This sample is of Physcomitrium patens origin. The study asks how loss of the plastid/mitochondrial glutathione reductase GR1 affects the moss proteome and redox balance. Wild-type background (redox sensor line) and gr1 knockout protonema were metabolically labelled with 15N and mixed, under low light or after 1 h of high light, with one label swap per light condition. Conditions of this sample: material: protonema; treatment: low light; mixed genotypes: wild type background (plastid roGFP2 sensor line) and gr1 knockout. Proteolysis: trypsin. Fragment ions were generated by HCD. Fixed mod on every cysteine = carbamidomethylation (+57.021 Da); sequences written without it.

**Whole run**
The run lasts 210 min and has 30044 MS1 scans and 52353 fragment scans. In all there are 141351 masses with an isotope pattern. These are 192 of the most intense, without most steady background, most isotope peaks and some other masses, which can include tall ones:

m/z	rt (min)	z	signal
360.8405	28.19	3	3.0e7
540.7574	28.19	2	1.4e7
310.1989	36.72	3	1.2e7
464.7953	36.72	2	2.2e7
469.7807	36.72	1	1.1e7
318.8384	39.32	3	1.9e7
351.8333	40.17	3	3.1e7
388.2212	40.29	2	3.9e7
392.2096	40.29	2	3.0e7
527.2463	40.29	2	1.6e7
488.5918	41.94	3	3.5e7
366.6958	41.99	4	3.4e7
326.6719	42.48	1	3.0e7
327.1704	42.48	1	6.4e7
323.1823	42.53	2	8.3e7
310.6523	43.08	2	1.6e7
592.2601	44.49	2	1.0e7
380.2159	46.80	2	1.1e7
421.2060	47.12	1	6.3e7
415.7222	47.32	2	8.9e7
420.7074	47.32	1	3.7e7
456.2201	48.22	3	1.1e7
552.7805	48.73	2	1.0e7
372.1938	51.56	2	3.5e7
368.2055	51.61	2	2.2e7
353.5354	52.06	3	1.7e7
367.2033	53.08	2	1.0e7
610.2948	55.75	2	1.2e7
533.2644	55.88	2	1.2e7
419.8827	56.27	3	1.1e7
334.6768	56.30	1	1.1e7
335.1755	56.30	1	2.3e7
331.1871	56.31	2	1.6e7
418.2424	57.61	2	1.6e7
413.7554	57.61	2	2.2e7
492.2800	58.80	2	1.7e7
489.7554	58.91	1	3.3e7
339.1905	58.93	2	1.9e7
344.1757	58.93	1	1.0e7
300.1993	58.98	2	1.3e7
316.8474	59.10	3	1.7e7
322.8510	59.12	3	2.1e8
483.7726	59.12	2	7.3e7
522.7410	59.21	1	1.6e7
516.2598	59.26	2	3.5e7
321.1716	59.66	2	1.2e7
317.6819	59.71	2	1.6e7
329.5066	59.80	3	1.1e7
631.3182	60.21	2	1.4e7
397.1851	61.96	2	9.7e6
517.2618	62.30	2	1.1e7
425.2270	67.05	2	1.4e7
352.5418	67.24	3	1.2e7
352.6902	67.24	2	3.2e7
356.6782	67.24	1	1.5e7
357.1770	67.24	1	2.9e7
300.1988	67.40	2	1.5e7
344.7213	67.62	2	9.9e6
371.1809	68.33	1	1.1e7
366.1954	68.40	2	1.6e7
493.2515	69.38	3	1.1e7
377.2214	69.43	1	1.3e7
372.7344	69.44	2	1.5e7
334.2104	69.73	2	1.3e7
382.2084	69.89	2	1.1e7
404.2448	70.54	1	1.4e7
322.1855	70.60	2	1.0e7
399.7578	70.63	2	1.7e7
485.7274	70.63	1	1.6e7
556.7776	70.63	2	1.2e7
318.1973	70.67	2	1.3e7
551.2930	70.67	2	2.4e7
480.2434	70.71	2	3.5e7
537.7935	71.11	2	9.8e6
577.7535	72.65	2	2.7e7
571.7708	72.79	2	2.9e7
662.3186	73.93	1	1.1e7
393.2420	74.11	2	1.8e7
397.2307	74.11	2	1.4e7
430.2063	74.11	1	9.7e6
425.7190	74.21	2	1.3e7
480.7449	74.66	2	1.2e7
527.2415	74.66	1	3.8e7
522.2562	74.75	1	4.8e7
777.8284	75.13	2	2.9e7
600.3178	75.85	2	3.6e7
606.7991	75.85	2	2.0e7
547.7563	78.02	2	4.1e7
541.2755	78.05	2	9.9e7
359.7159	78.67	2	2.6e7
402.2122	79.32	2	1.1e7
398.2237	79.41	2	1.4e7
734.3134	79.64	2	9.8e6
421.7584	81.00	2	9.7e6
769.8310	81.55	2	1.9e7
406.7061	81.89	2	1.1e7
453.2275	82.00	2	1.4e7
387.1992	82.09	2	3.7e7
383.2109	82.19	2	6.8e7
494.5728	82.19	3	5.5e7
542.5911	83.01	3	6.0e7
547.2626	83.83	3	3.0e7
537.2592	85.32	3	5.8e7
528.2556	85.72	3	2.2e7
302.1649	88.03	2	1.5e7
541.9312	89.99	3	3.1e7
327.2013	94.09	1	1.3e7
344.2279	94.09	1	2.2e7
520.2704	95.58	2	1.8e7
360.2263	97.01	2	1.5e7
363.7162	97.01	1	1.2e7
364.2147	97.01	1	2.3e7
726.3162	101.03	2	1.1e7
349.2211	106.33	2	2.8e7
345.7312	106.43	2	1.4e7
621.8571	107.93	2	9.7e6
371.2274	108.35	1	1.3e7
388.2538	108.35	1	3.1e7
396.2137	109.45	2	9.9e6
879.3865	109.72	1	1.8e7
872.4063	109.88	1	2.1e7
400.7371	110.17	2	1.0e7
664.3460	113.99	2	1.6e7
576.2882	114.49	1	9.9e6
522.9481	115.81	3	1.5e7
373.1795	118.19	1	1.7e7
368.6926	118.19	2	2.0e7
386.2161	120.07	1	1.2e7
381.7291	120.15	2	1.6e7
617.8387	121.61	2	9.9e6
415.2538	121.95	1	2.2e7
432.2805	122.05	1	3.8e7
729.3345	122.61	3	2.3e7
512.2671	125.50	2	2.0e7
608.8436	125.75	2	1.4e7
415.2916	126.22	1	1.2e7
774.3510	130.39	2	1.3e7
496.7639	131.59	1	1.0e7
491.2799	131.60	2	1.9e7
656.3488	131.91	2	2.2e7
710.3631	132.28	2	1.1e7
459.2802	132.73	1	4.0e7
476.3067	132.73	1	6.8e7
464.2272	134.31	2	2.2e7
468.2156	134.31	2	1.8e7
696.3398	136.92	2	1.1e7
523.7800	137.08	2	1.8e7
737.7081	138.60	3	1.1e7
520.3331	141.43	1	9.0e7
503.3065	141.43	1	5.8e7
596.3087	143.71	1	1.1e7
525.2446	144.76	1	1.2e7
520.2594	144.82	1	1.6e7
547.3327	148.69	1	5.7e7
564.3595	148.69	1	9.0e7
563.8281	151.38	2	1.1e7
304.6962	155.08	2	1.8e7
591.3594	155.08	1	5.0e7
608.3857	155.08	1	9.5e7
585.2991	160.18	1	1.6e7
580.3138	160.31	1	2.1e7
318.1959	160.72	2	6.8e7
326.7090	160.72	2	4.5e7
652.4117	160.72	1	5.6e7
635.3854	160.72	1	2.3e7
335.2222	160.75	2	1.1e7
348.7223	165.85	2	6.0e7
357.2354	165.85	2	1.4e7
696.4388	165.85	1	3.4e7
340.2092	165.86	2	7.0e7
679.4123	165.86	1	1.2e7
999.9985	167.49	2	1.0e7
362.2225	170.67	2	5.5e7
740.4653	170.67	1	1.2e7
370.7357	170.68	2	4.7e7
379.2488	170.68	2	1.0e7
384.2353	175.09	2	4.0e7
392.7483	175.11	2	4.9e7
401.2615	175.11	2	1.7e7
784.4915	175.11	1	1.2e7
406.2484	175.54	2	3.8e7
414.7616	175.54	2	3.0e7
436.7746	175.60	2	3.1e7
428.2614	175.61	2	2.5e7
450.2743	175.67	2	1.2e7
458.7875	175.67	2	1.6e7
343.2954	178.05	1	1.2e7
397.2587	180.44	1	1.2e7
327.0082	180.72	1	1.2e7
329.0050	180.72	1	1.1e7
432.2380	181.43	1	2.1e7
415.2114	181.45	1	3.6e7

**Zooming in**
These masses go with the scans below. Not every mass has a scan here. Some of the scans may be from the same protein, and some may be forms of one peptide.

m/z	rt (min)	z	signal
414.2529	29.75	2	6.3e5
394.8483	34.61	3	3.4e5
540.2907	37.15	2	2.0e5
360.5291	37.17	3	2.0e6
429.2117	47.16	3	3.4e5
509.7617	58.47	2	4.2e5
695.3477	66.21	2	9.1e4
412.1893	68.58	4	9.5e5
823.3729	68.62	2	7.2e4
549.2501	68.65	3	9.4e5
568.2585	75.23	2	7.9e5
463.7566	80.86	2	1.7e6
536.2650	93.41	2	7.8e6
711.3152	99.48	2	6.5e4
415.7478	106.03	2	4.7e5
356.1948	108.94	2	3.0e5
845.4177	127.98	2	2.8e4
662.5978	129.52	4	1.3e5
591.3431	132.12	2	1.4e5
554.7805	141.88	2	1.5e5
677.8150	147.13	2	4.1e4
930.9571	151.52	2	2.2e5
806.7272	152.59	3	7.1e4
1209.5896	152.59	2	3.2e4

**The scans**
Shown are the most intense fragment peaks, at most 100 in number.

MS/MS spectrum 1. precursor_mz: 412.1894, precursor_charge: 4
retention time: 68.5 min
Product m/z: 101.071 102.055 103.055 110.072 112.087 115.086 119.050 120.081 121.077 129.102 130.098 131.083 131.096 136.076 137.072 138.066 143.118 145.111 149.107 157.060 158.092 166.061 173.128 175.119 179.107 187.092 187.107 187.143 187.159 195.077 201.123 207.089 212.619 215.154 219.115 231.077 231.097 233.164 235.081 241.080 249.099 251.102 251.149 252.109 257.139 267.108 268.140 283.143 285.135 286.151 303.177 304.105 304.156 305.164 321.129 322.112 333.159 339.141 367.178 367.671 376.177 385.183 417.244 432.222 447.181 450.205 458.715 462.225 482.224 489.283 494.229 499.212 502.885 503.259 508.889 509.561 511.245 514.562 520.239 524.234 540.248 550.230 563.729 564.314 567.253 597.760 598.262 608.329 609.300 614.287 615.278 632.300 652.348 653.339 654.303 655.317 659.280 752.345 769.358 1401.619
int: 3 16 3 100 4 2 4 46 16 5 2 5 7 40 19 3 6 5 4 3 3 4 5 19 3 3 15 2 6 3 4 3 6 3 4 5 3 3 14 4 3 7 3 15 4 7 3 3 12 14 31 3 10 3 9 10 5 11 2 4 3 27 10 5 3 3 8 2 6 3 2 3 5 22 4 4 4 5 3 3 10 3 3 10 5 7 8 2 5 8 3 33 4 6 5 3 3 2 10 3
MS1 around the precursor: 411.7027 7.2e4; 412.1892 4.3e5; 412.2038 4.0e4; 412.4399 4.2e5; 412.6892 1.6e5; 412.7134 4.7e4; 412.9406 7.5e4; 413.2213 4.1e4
Putative IDs:
1. SNHIDYFHEAEQR, probability 0.99
Fragment ions: 101.071: immonium Q; 102.055: immonium E; 110.072: immonium H; 112.087: immonium R-NH3; 120.081: immonium F; 136.076: immonium Y; 158.092: y1-NH3; 175.119: y1; 249.099: int(HE-H2O); 251.149: int(HI); 252.109: int(NH); 257.139: int(FH-CO); 267.108: int(HE); 285.135: int(FH); 286.151: y2-NH3; 303.177: y2; 321.129: b3-H2O; 322.112: b3-NH3; 339.141: b3; 376.177: y6-H2O++; 385.183: y6++; 432.222: y3; 450.205: y7-NH3++; 458.715: y7++; 482.224: y11+++; 499.212: b8-NH3++; 503.259: y4; 520.239: y12+++; 540.248: y8++; 550.230: b5-NH3; 563.729: b9-NH3++; 567.253: b5; 597.760: y9++; 598.262: y9++ 13C; 614.287: y5-H2O; 615.278: y5-NH3; 632.300: y5; 654.303: y10++; 769.358: y6

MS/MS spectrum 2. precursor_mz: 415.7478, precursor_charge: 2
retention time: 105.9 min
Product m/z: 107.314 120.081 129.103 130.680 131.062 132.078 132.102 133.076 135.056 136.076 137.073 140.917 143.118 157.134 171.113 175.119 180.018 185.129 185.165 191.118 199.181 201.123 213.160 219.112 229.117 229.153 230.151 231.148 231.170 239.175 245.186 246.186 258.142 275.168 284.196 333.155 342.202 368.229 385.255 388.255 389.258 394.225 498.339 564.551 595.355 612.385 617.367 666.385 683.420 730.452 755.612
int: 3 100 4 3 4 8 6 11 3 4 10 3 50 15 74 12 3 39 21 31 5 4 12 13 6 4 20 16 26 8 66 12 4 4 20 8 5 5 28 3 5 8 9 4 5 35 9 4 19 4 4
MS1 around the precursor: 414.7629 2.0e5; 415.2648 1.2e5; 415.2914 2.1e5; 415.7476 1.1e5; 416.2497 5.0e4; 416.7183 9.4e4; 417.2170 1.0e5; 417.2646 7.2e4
Putative IDs:
1. FANLPLR, probability 0.99
Fragment ions: 120.081: immonium F; 175.119: y1; 191.118: a2; 219.112: b2; 333.155: b3; 368.229: y3-NH3; 385.255: y3; 498.339: y4; 595.355: y5-NH3; 612.385: y5; 666.385: y6-NH3; 683.420: y6

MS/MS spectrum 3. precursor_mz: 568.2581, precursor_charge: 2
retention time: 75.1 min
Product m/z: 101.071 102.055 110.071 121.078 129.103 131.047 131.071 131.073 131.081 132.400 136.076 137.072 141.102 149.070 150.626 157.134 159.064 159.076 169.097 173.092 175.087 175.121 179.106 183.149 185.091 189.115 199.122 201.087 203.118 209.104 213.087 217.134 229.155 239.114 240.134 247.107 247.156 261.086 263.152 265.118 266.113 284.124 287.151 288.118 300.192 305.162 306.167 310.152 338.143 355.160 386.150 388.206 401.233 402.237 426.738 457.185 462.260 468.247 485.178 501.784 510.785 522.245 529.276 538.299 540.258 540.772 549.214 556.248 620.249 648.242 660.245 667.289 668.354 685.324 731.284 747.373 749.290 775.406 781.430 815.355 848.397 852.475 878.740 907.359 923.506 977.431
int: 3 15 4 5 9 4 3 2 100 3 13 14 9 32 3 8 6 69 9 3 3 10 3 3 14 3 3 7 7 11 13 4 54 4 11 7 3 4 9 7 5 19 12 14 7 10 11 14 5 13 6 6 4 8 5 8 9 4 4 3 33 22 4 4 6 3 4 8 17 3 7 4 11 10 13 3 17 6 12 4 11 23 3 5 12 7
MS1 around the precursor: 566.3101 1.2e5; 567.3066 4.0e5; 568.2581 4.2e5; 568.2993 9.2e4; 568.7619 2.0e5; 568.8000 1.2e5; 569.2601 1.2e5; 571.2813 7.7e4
Putative IDs:
1. SAEYM(ox)THAPL, probability 0.99
Fragment ions: 102.055: immonium E; 110.071: immonium H; 131.081: a2; 136.076: immonium Y; 159.076: b2; 229.155: y2; 288.118: b3; 300.192: y3; 310.152: int(THA); 386.150: int(M(ox)TH); 457.185: int(M(ox)THA); 538.299: y5; 549.214: int(YM(ox)TH); 685.324: y6; 848.397: y7; 907.359: b8; 977.431: y8

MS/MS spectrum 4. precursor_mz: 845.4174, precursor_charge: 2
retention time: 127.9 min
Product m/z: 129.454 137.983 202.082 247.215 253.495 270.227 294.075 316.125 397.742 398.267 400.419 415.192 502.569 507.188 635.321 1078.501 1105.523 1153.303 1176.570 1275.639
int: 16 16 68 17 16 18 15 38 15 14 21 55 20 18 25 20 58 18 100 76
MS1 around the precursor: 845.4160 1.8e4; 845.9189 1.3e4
Putative IDs:
1. NSNVVAGGGAIDMELSR, probability 0.90
Fragment ions: 202.082: b2; 316.125: b3; 415.192: b4; 635.321: y5; 1105.523: y11; 1176.570: y12; 1275.639: y13

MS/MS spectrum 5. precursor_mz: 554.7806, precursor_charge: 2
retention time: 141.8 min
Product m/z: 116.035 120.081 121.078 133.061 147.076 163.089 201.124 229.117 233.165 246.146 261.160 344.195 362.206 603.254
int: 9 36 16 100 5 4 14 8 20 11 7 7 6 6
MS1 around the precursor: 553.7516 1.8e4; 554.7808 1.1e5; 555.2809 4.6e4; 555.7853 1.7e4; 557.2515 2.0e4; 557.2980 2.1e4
Putative IDs:
1. FLTEGTVDIN, probability 0.70
Fragment ions: 116.035: y1-NH3; 120.081: immonium F; 133.061: y1; 201.124: int(TV); 229.117: y2-NH3; 233.165: a2; 246.146: y2; 261.160: b2; 344.195: b3-H2O; 362.206: b3

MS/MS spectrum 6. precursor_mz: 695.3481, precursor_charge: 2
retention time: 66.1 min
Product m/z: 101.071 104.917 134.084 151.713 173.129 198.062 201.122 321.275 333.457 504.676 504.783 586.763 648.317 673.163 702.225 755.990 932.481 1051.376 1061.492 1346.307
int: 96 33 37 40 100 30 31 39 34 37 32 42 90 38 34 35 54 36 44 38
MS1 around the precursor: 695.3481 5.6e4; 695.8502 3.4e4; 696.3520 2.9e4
Putative IDs:
1. SLQEGQVGSVEEK, probability 0.75
Fragment ions: 101.071: immonium Q; 173.129: a2; 201.122: b2; 648.317: y6; 932.481: y9; 1061.492: y10

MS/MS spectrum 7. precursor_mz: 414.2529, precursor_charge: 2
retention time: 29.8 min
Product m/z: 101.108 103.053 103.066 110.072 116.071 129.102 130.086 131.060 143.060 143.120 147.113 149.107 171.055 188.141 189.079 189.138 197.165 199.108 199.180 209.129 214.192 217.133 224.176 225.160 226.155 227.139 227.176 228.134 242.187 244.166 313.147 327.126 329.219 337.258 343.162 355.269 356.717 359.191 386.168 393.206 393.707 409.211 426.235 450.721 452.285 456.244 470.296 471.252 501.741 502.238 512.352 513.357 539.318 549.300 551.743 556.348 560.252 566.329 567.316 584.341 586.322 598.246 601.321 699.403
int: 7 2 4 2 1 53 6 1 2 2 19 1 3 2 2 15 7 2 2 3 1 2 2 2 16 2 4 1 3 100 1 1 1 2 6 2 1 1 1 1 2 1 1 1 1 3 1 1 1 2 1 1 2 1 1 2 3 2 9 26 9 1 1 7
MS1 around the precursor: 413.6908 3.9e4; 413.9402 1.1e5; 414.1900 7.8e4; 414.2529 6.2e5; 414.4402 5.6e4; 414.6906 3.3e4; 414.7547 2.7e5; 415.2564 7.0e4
Putative IDs:
1. KLLNDPK, probability 0.99
Fragment ions: 101.108: a1; 129.102: y1-H2O; 130.086: y1-NH3; 147.113: y1; 199.180: int(LL-CO); 214.192: a2; 224.176: b2-H2O; 225.160: b2-NH3; 226.155: b4-H2O++; 227.139: y2-NH3; 227.176: int(LL); 228.134: int(LN); 242.187: b2; 244.166: y2; 337.258: b3-H2O; 343.162: int(LND); 355.269: b3; 359.191: y3; 452.285: b4-NH3; 456.244: int(LLND); 556.348: a5; 566.329: b5-H2O; 567.316: b5-NH3; 584.341: b5; 586.322: y5; 699.403: y6

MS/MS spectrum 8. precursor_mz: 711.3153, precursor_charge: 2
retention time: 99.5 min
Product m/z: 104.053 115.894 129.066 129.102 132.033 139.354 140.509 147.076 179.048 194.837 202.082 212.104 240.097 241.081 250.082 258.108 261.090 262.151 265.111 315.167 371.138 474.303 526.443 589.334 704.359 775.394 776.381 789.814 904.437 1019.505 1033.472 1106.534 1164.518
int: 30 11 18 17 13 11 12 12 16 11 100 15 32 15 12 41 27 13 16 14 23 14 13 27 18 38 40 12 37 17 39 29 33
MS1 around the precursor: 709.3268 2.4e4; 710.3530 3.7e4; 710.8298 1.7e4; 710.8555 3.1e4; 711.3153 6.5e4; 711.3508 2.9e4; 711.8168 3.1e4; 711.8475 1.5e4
Putative IDs:
1. EQMEEADDVLSR, probability 0.99
Fragment ions: 104.053: immonium M; 240.097: b2-H2O; 241.081: b2-NH3; 258.108: b2; 261.090: int(ME); 262.151: y2; 371.138: b3-H2O; 474.303: y4; 589.334: y5; 704.359: y6; 775.394: y7; 904.437: y8; 1033.472: y9; 1164.518: y10

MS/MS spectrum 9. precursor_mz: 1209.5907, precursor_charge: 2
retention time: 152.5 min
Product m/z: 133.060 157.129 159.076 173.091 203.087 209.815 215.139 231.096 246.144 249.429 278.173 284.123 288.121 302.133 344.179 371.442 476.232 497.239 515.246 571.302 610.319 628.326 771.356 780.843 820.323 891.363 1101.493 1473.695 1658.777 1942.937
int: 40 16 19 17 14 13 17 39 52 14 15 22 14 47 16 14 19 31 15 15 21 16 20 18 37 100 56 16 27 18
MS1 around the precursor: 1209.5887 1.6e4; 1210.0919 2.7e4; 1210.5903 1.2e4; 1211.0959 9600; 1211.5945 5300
Putative IDs:
1. SAEYMTHAPLGSLNSVGGVATEIN, probability 0.90
Fragment ions: 133.060: y1; 159.076: b2; 173.091: int(AT); 231.096: int(TE); 246.144: y2; 284.123: int(ATE-H2O); 288.121: b3; 302.133: int(ATE); 344.179: int(TEI); 476.232: y4; 628.326: y6-H2O; 771.356: b15-H2O++; 820.323: b7; 891.363: b8; 1101.493: b10; 1658.777: b16; 1942.937: b20

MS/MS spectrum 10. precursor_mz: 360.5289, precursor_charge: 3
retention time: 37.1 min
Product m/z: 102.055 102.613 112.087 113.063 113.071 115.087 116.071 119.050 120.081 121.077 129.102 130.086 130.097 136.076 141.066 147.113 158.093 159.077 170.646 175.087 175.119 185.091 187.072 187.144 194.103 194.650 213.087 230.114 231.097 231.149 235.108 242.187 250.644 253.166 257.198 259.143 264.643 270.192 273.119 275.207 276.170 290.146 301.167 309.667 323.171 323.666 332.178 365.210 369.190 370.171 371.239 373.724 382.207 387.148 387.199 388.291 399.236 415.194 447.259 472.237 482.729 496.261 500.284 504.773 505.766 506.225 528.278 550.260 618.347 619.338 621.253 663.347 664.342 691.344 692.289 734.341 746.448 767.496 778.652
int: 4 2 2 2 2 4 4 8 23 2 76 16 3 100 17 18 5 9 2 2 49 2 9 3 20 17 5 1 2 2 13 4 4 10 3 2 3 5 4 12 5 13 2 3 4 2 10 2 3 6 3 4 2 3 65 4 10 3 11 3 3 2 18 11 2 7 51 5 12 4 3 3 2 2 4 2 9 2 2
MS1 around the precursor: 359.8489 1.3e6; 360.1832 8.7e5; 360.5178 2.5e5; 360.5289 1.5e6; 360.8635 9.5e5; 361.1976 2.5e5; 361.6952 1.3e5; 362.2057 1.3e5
Putative IDs:
1. ADFKDDIKK, probability 0.99
Fragment ions: 120.081: immonium F; 129.102: y1-H2O; 130.086: y1-NH3; 147.113: y1; 159.077: a2; 187.072: b2; 194.650: y3++; 257.198: y2-H2O; 275.207: y2; 301.167: y5-NH3++; 365.210: y6-NH3++; 373.724: y6++; 388.291: y3; 447.259: y7++; 496.261: y8-NH3++; 504.773: y8++; 506.225: int(DFKD); 618.347: y5; 692.289: b6; 746.448: y6

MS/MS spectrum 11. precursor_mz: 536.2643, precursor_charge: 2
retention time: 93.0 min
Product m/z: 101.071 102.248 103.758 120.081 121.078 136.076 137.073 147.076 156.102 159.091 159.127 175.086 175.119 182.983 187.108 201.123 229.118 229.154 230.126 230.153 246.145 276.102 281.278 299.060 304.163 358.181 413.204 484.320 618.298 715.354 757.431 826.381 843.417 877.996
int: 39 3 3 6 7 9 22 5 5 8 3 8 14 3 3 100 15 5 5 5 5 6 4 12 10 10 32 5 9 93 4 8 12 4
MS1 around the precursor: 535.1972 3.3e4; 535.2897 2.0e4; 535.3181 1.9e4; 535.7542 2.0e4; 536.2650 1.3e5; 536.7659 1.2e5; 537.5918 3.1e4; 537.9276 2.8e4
Putative IDs:
1. DIQPWQER, probability 0.99
Fragment ions: 101.071: immonium Q; 159.091: immonium W; 175.119: y1; 201.123: a2; 229.118: b2; 304.163: y2; 358.181: y5++; 413.204: y6-H2O++; 618.298: y4; 715.354: y5; 826.381: y6-NH3; 843.417: y6

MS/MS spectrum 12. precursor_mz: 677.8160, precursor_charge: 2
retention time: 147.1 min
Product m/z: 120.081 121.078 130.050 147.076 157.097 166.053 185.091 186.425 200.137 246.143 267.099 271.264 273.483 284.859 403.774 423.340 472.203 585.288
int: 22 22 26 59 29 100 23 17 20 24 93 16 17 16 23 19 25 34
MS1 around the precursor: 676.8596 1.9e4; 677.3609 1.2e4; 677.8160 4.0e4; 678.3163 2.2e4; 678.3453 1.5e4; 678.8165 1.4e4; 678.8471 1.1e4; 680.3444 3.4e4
Putative IDs:
1. SPTGEIIFGGETM(ox), probability 0.90
Fragment ions: 120.081: immonium F; 157.097: a2; 166.053: y1; 185.091: b2; 267.099: y2; 472.203: b5; 585.288: b6

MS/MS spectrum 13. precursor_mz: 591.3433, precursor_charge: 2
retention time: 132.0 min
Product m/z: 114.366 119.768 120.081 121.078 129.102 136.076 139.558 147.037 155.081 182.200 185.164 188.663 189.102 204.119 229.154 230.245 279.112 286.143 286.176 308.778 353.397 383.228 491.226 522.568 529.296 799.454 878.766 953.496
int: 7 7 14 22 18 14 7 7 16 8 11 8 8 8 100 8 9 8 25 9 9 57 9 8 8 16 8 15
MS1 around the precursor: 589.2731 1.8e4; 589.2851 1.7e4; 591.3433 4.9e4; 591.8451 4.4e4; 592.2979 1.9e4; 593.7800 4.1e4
Putative IDs:
1. LKEVESLPGPL, probability 0.70
Fragment ions: 155.081: int(PG); 229.154: y2; 286.176: y3; 383.228: y4; 799.454: b7

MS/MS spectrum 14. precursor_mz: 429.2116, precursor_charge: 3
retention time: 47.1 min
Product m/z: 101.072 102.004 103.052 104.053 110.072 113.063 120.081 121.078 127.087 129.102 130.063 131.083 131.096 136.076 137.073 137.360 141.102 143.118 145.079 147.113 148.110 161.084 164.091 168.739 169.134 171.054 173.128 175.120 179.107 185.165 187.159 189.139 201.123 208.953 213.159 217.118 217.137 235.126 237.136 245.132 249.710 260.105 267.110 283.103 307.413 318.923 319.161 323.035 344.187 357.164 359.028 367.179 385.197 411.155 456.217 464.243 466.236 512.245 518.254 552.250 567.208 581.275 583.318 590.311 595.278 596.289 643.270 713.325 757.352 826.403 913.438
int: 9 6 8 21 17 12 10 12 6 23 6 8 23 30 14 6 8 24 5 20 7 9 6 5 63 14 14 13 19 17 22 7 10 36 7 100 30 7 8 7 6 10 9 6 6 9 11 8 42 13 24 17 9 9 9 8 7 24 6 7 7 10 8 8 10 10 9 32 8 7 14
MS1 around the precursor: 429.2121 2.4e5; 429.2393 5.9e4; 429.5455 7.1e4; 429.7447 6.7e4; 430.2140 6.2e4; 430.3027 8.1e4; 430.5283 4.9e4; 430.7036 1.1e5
Putative IDs:
1. LMQSIGAEHGDK, probability 0.99
Fragment ions: 101.072: immonium Q; 104.053: immonium M; 110.072: immonium H; 129.102: y1-H2O; 147.113: y1; 217.137: a2; 245.132: b2; 319.161: y3; 357.164: y7++; 456.217: y4; 512.245: y10-H2O++; 713.325: y7; 826.403: y8; 913.438: y9

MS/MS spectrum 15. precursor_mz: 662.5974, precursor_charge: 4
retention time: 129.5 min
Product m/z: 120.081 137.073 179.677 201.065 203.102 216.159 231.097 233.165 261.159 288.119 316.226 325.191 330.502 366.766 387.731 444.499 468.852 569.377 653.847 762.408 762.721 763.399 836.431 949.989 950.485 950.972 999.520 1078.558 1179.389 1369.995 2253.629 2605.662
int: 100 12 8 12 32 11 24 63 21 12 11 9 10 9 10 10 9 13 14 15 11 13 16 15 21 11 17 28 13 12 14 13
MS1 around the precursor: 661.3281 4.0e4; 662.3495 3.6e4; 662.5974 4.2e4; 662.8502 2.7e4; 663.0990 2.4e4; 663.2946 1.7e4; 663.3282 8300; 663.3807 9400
Putative IDs:
1. FLTEGTVDINHLHDKNQDLALPR at M+1, probability 0.90
Fragment ions: 120.081: immonium F; 203.102: int(TE-CO); 231.097: int(TE); 233.165: a2; 261.159: b2; 288.119: int(TEG); 569.377: y5; 653.847: y11++; 949.989: y16++; 950.485: y16++ 13C; 999.520: y17++; 1078.558: y19++

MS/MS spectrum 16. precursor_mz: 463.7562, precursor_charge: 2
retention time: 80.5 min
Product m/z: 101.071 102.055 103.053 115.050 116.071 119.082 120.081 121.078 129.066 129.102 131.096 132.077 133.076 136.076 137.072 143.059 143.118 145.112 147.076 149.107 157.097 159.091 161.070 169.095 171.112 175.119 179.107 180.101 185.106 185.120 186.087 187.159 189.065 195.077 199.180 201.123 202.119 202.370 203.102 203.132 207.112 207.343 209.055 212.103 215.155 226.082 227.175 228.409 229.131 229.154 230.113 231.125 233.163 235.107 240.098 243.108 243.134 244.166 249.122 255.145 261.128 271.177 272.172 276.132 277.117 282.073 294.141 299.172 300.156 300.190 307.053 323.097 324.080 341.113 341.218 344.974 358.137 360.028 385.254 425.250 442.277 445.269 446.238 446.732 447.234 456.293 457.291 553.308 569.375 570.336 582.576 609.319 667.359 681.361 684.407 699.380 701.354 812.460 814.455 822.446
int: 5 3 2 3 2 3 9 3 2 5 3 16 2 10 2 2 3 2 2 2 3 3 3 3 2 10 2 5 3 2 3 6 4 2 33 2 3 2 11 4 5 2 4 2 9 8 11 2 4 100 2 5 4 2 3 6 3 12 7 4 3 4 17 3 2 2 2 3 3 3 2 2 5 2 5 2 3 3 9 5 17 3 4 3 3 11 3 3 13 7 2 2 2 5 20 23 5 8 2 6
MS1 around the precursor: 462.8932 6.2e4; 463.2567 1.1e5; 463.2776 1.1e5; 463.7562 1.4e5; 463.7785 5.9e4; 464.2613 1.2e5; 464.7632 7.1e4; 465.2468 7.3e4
Putative IDs:
1. NQDLALPR, probability 0.99
Fragment ions: 101.071: immonium Q; 175.119: y1; 226.082: b2-NH3; 243.108: b2; 255.145: y2-NH3; 272.172: y2; 341.113: b3-NH3; 358.137: b3; 385.254: y3; 456.293: y4; 569.375: y5; 684.407: y6; 812.460: y7

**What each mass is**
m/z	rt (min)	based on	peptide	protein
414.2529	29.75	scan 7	KLLNDPK	Serine aminopeptidase S33 domain-containing protein (A9U2A2)
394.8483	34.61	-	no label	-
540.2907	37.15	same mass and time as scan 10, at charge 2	ADFKDDIKK	Serine aminopeptidase S33 domain-containing protein (A9U2A2)
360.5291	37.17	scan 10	ADFKDDIKK	Serine aminopeptidase S33 domain-containing protein (A9U2A2)
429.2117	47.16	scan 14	LMQSIGAEHGDK	NADP-dependent oxidoreductase domain-containing protein (A0A2K1JC75)
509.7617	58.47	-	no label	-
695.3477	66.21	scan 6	SLQEGQVGSVEEK (uncertain)	phosphoribosylglycinamide formyltransferase 1 (A0A2K1JMG4), if the peptide is right
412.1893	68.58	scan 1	SNHIDYFHEAEQR	Serine aminopeptidase S33 domain-containing protein (A9U2A2)
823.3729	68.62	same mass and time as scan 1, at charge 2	SNHIDYFHEAEQR	Serine aminopeptidase S33 domain-containing protein (A9U2A2)
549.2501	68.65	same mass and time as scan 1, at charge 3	SNHIDYFHEAEQR	Serine aminopeptidase S33 domain-containing protein (A9U2A2)
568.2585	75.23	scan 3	SAEYM(ox)THAPL	psbC
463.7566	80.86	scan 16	NQDLALPR	Serine aminopeptidase S33 domain-containing protein (A9U2A2)
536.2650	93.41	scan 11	DIQPWQER	psbC
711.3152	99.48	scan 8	EQMEEADDVLSR	NADP-dependent oxidoreductase domain-containing protein (A0A2K1JC75)
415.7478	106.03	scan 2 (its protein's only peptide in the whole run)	FANLPLR	Leucine-rich repeat-containing N-terminal plant-type domain-containing protein (A0A7I4CB87) (rests on one peptide)
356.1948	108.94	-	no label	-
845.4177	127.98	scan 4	NSNVVAGGGAIDMELSR	T-complex protein 1 subunit eta (A9RUB6)
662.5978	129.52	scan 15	FLTEGTVDINHLHDKNQDLALPR at M+1	Serine aminopeptidase S33 domain-containing protein (A9U2A2)
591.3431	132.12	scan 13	LKEVESLPGPL (uncertain)	Serine aminopeptidase S33 domain-containing protein (A9U2A2), if the peptide is right
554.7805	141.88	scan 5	FLTEGTVDIN (uncertain)	Serine aminopeptidase S33 domain-containing protein (A9U2A2), if the peptide is right
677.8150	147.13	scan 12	SPTGEIIFGGETM(ox)	psbC
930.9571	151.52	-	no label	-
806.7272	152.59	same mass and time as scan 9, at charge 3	SAEYMTHAPLGSLNSVGGVATEIN	psbC
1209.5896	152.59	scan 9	SAEYMTHAPLGSLNSVGGVATEIN	psbC

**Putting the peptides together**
- Scans 1, 7, 10, 15 and 16: 5 peptides of Serine aminopeptidase S33 domain-containing protein (LOC112296038, A9U2A2). These scans cover residues 175-183, 188-194, 246-258 and 435-457 of its 469 residues. Scans 5 and 13 may belong here too.
- Scans 3, 9, 11 and 12: 4 peptides of Photosystem II CP43 reaction center protein (psbC, Q6YXN9). These scans cover residues 344-356, 383-390 and 392-415 of its 473 residues.
- Scans 8 and 14: 2 peptides of NADP-dependent oxidoreductase domain-containing protein (LOC112292578, A0A2K1JC75). These scans cover residues 223-234 and 301-312 of its 367 residues.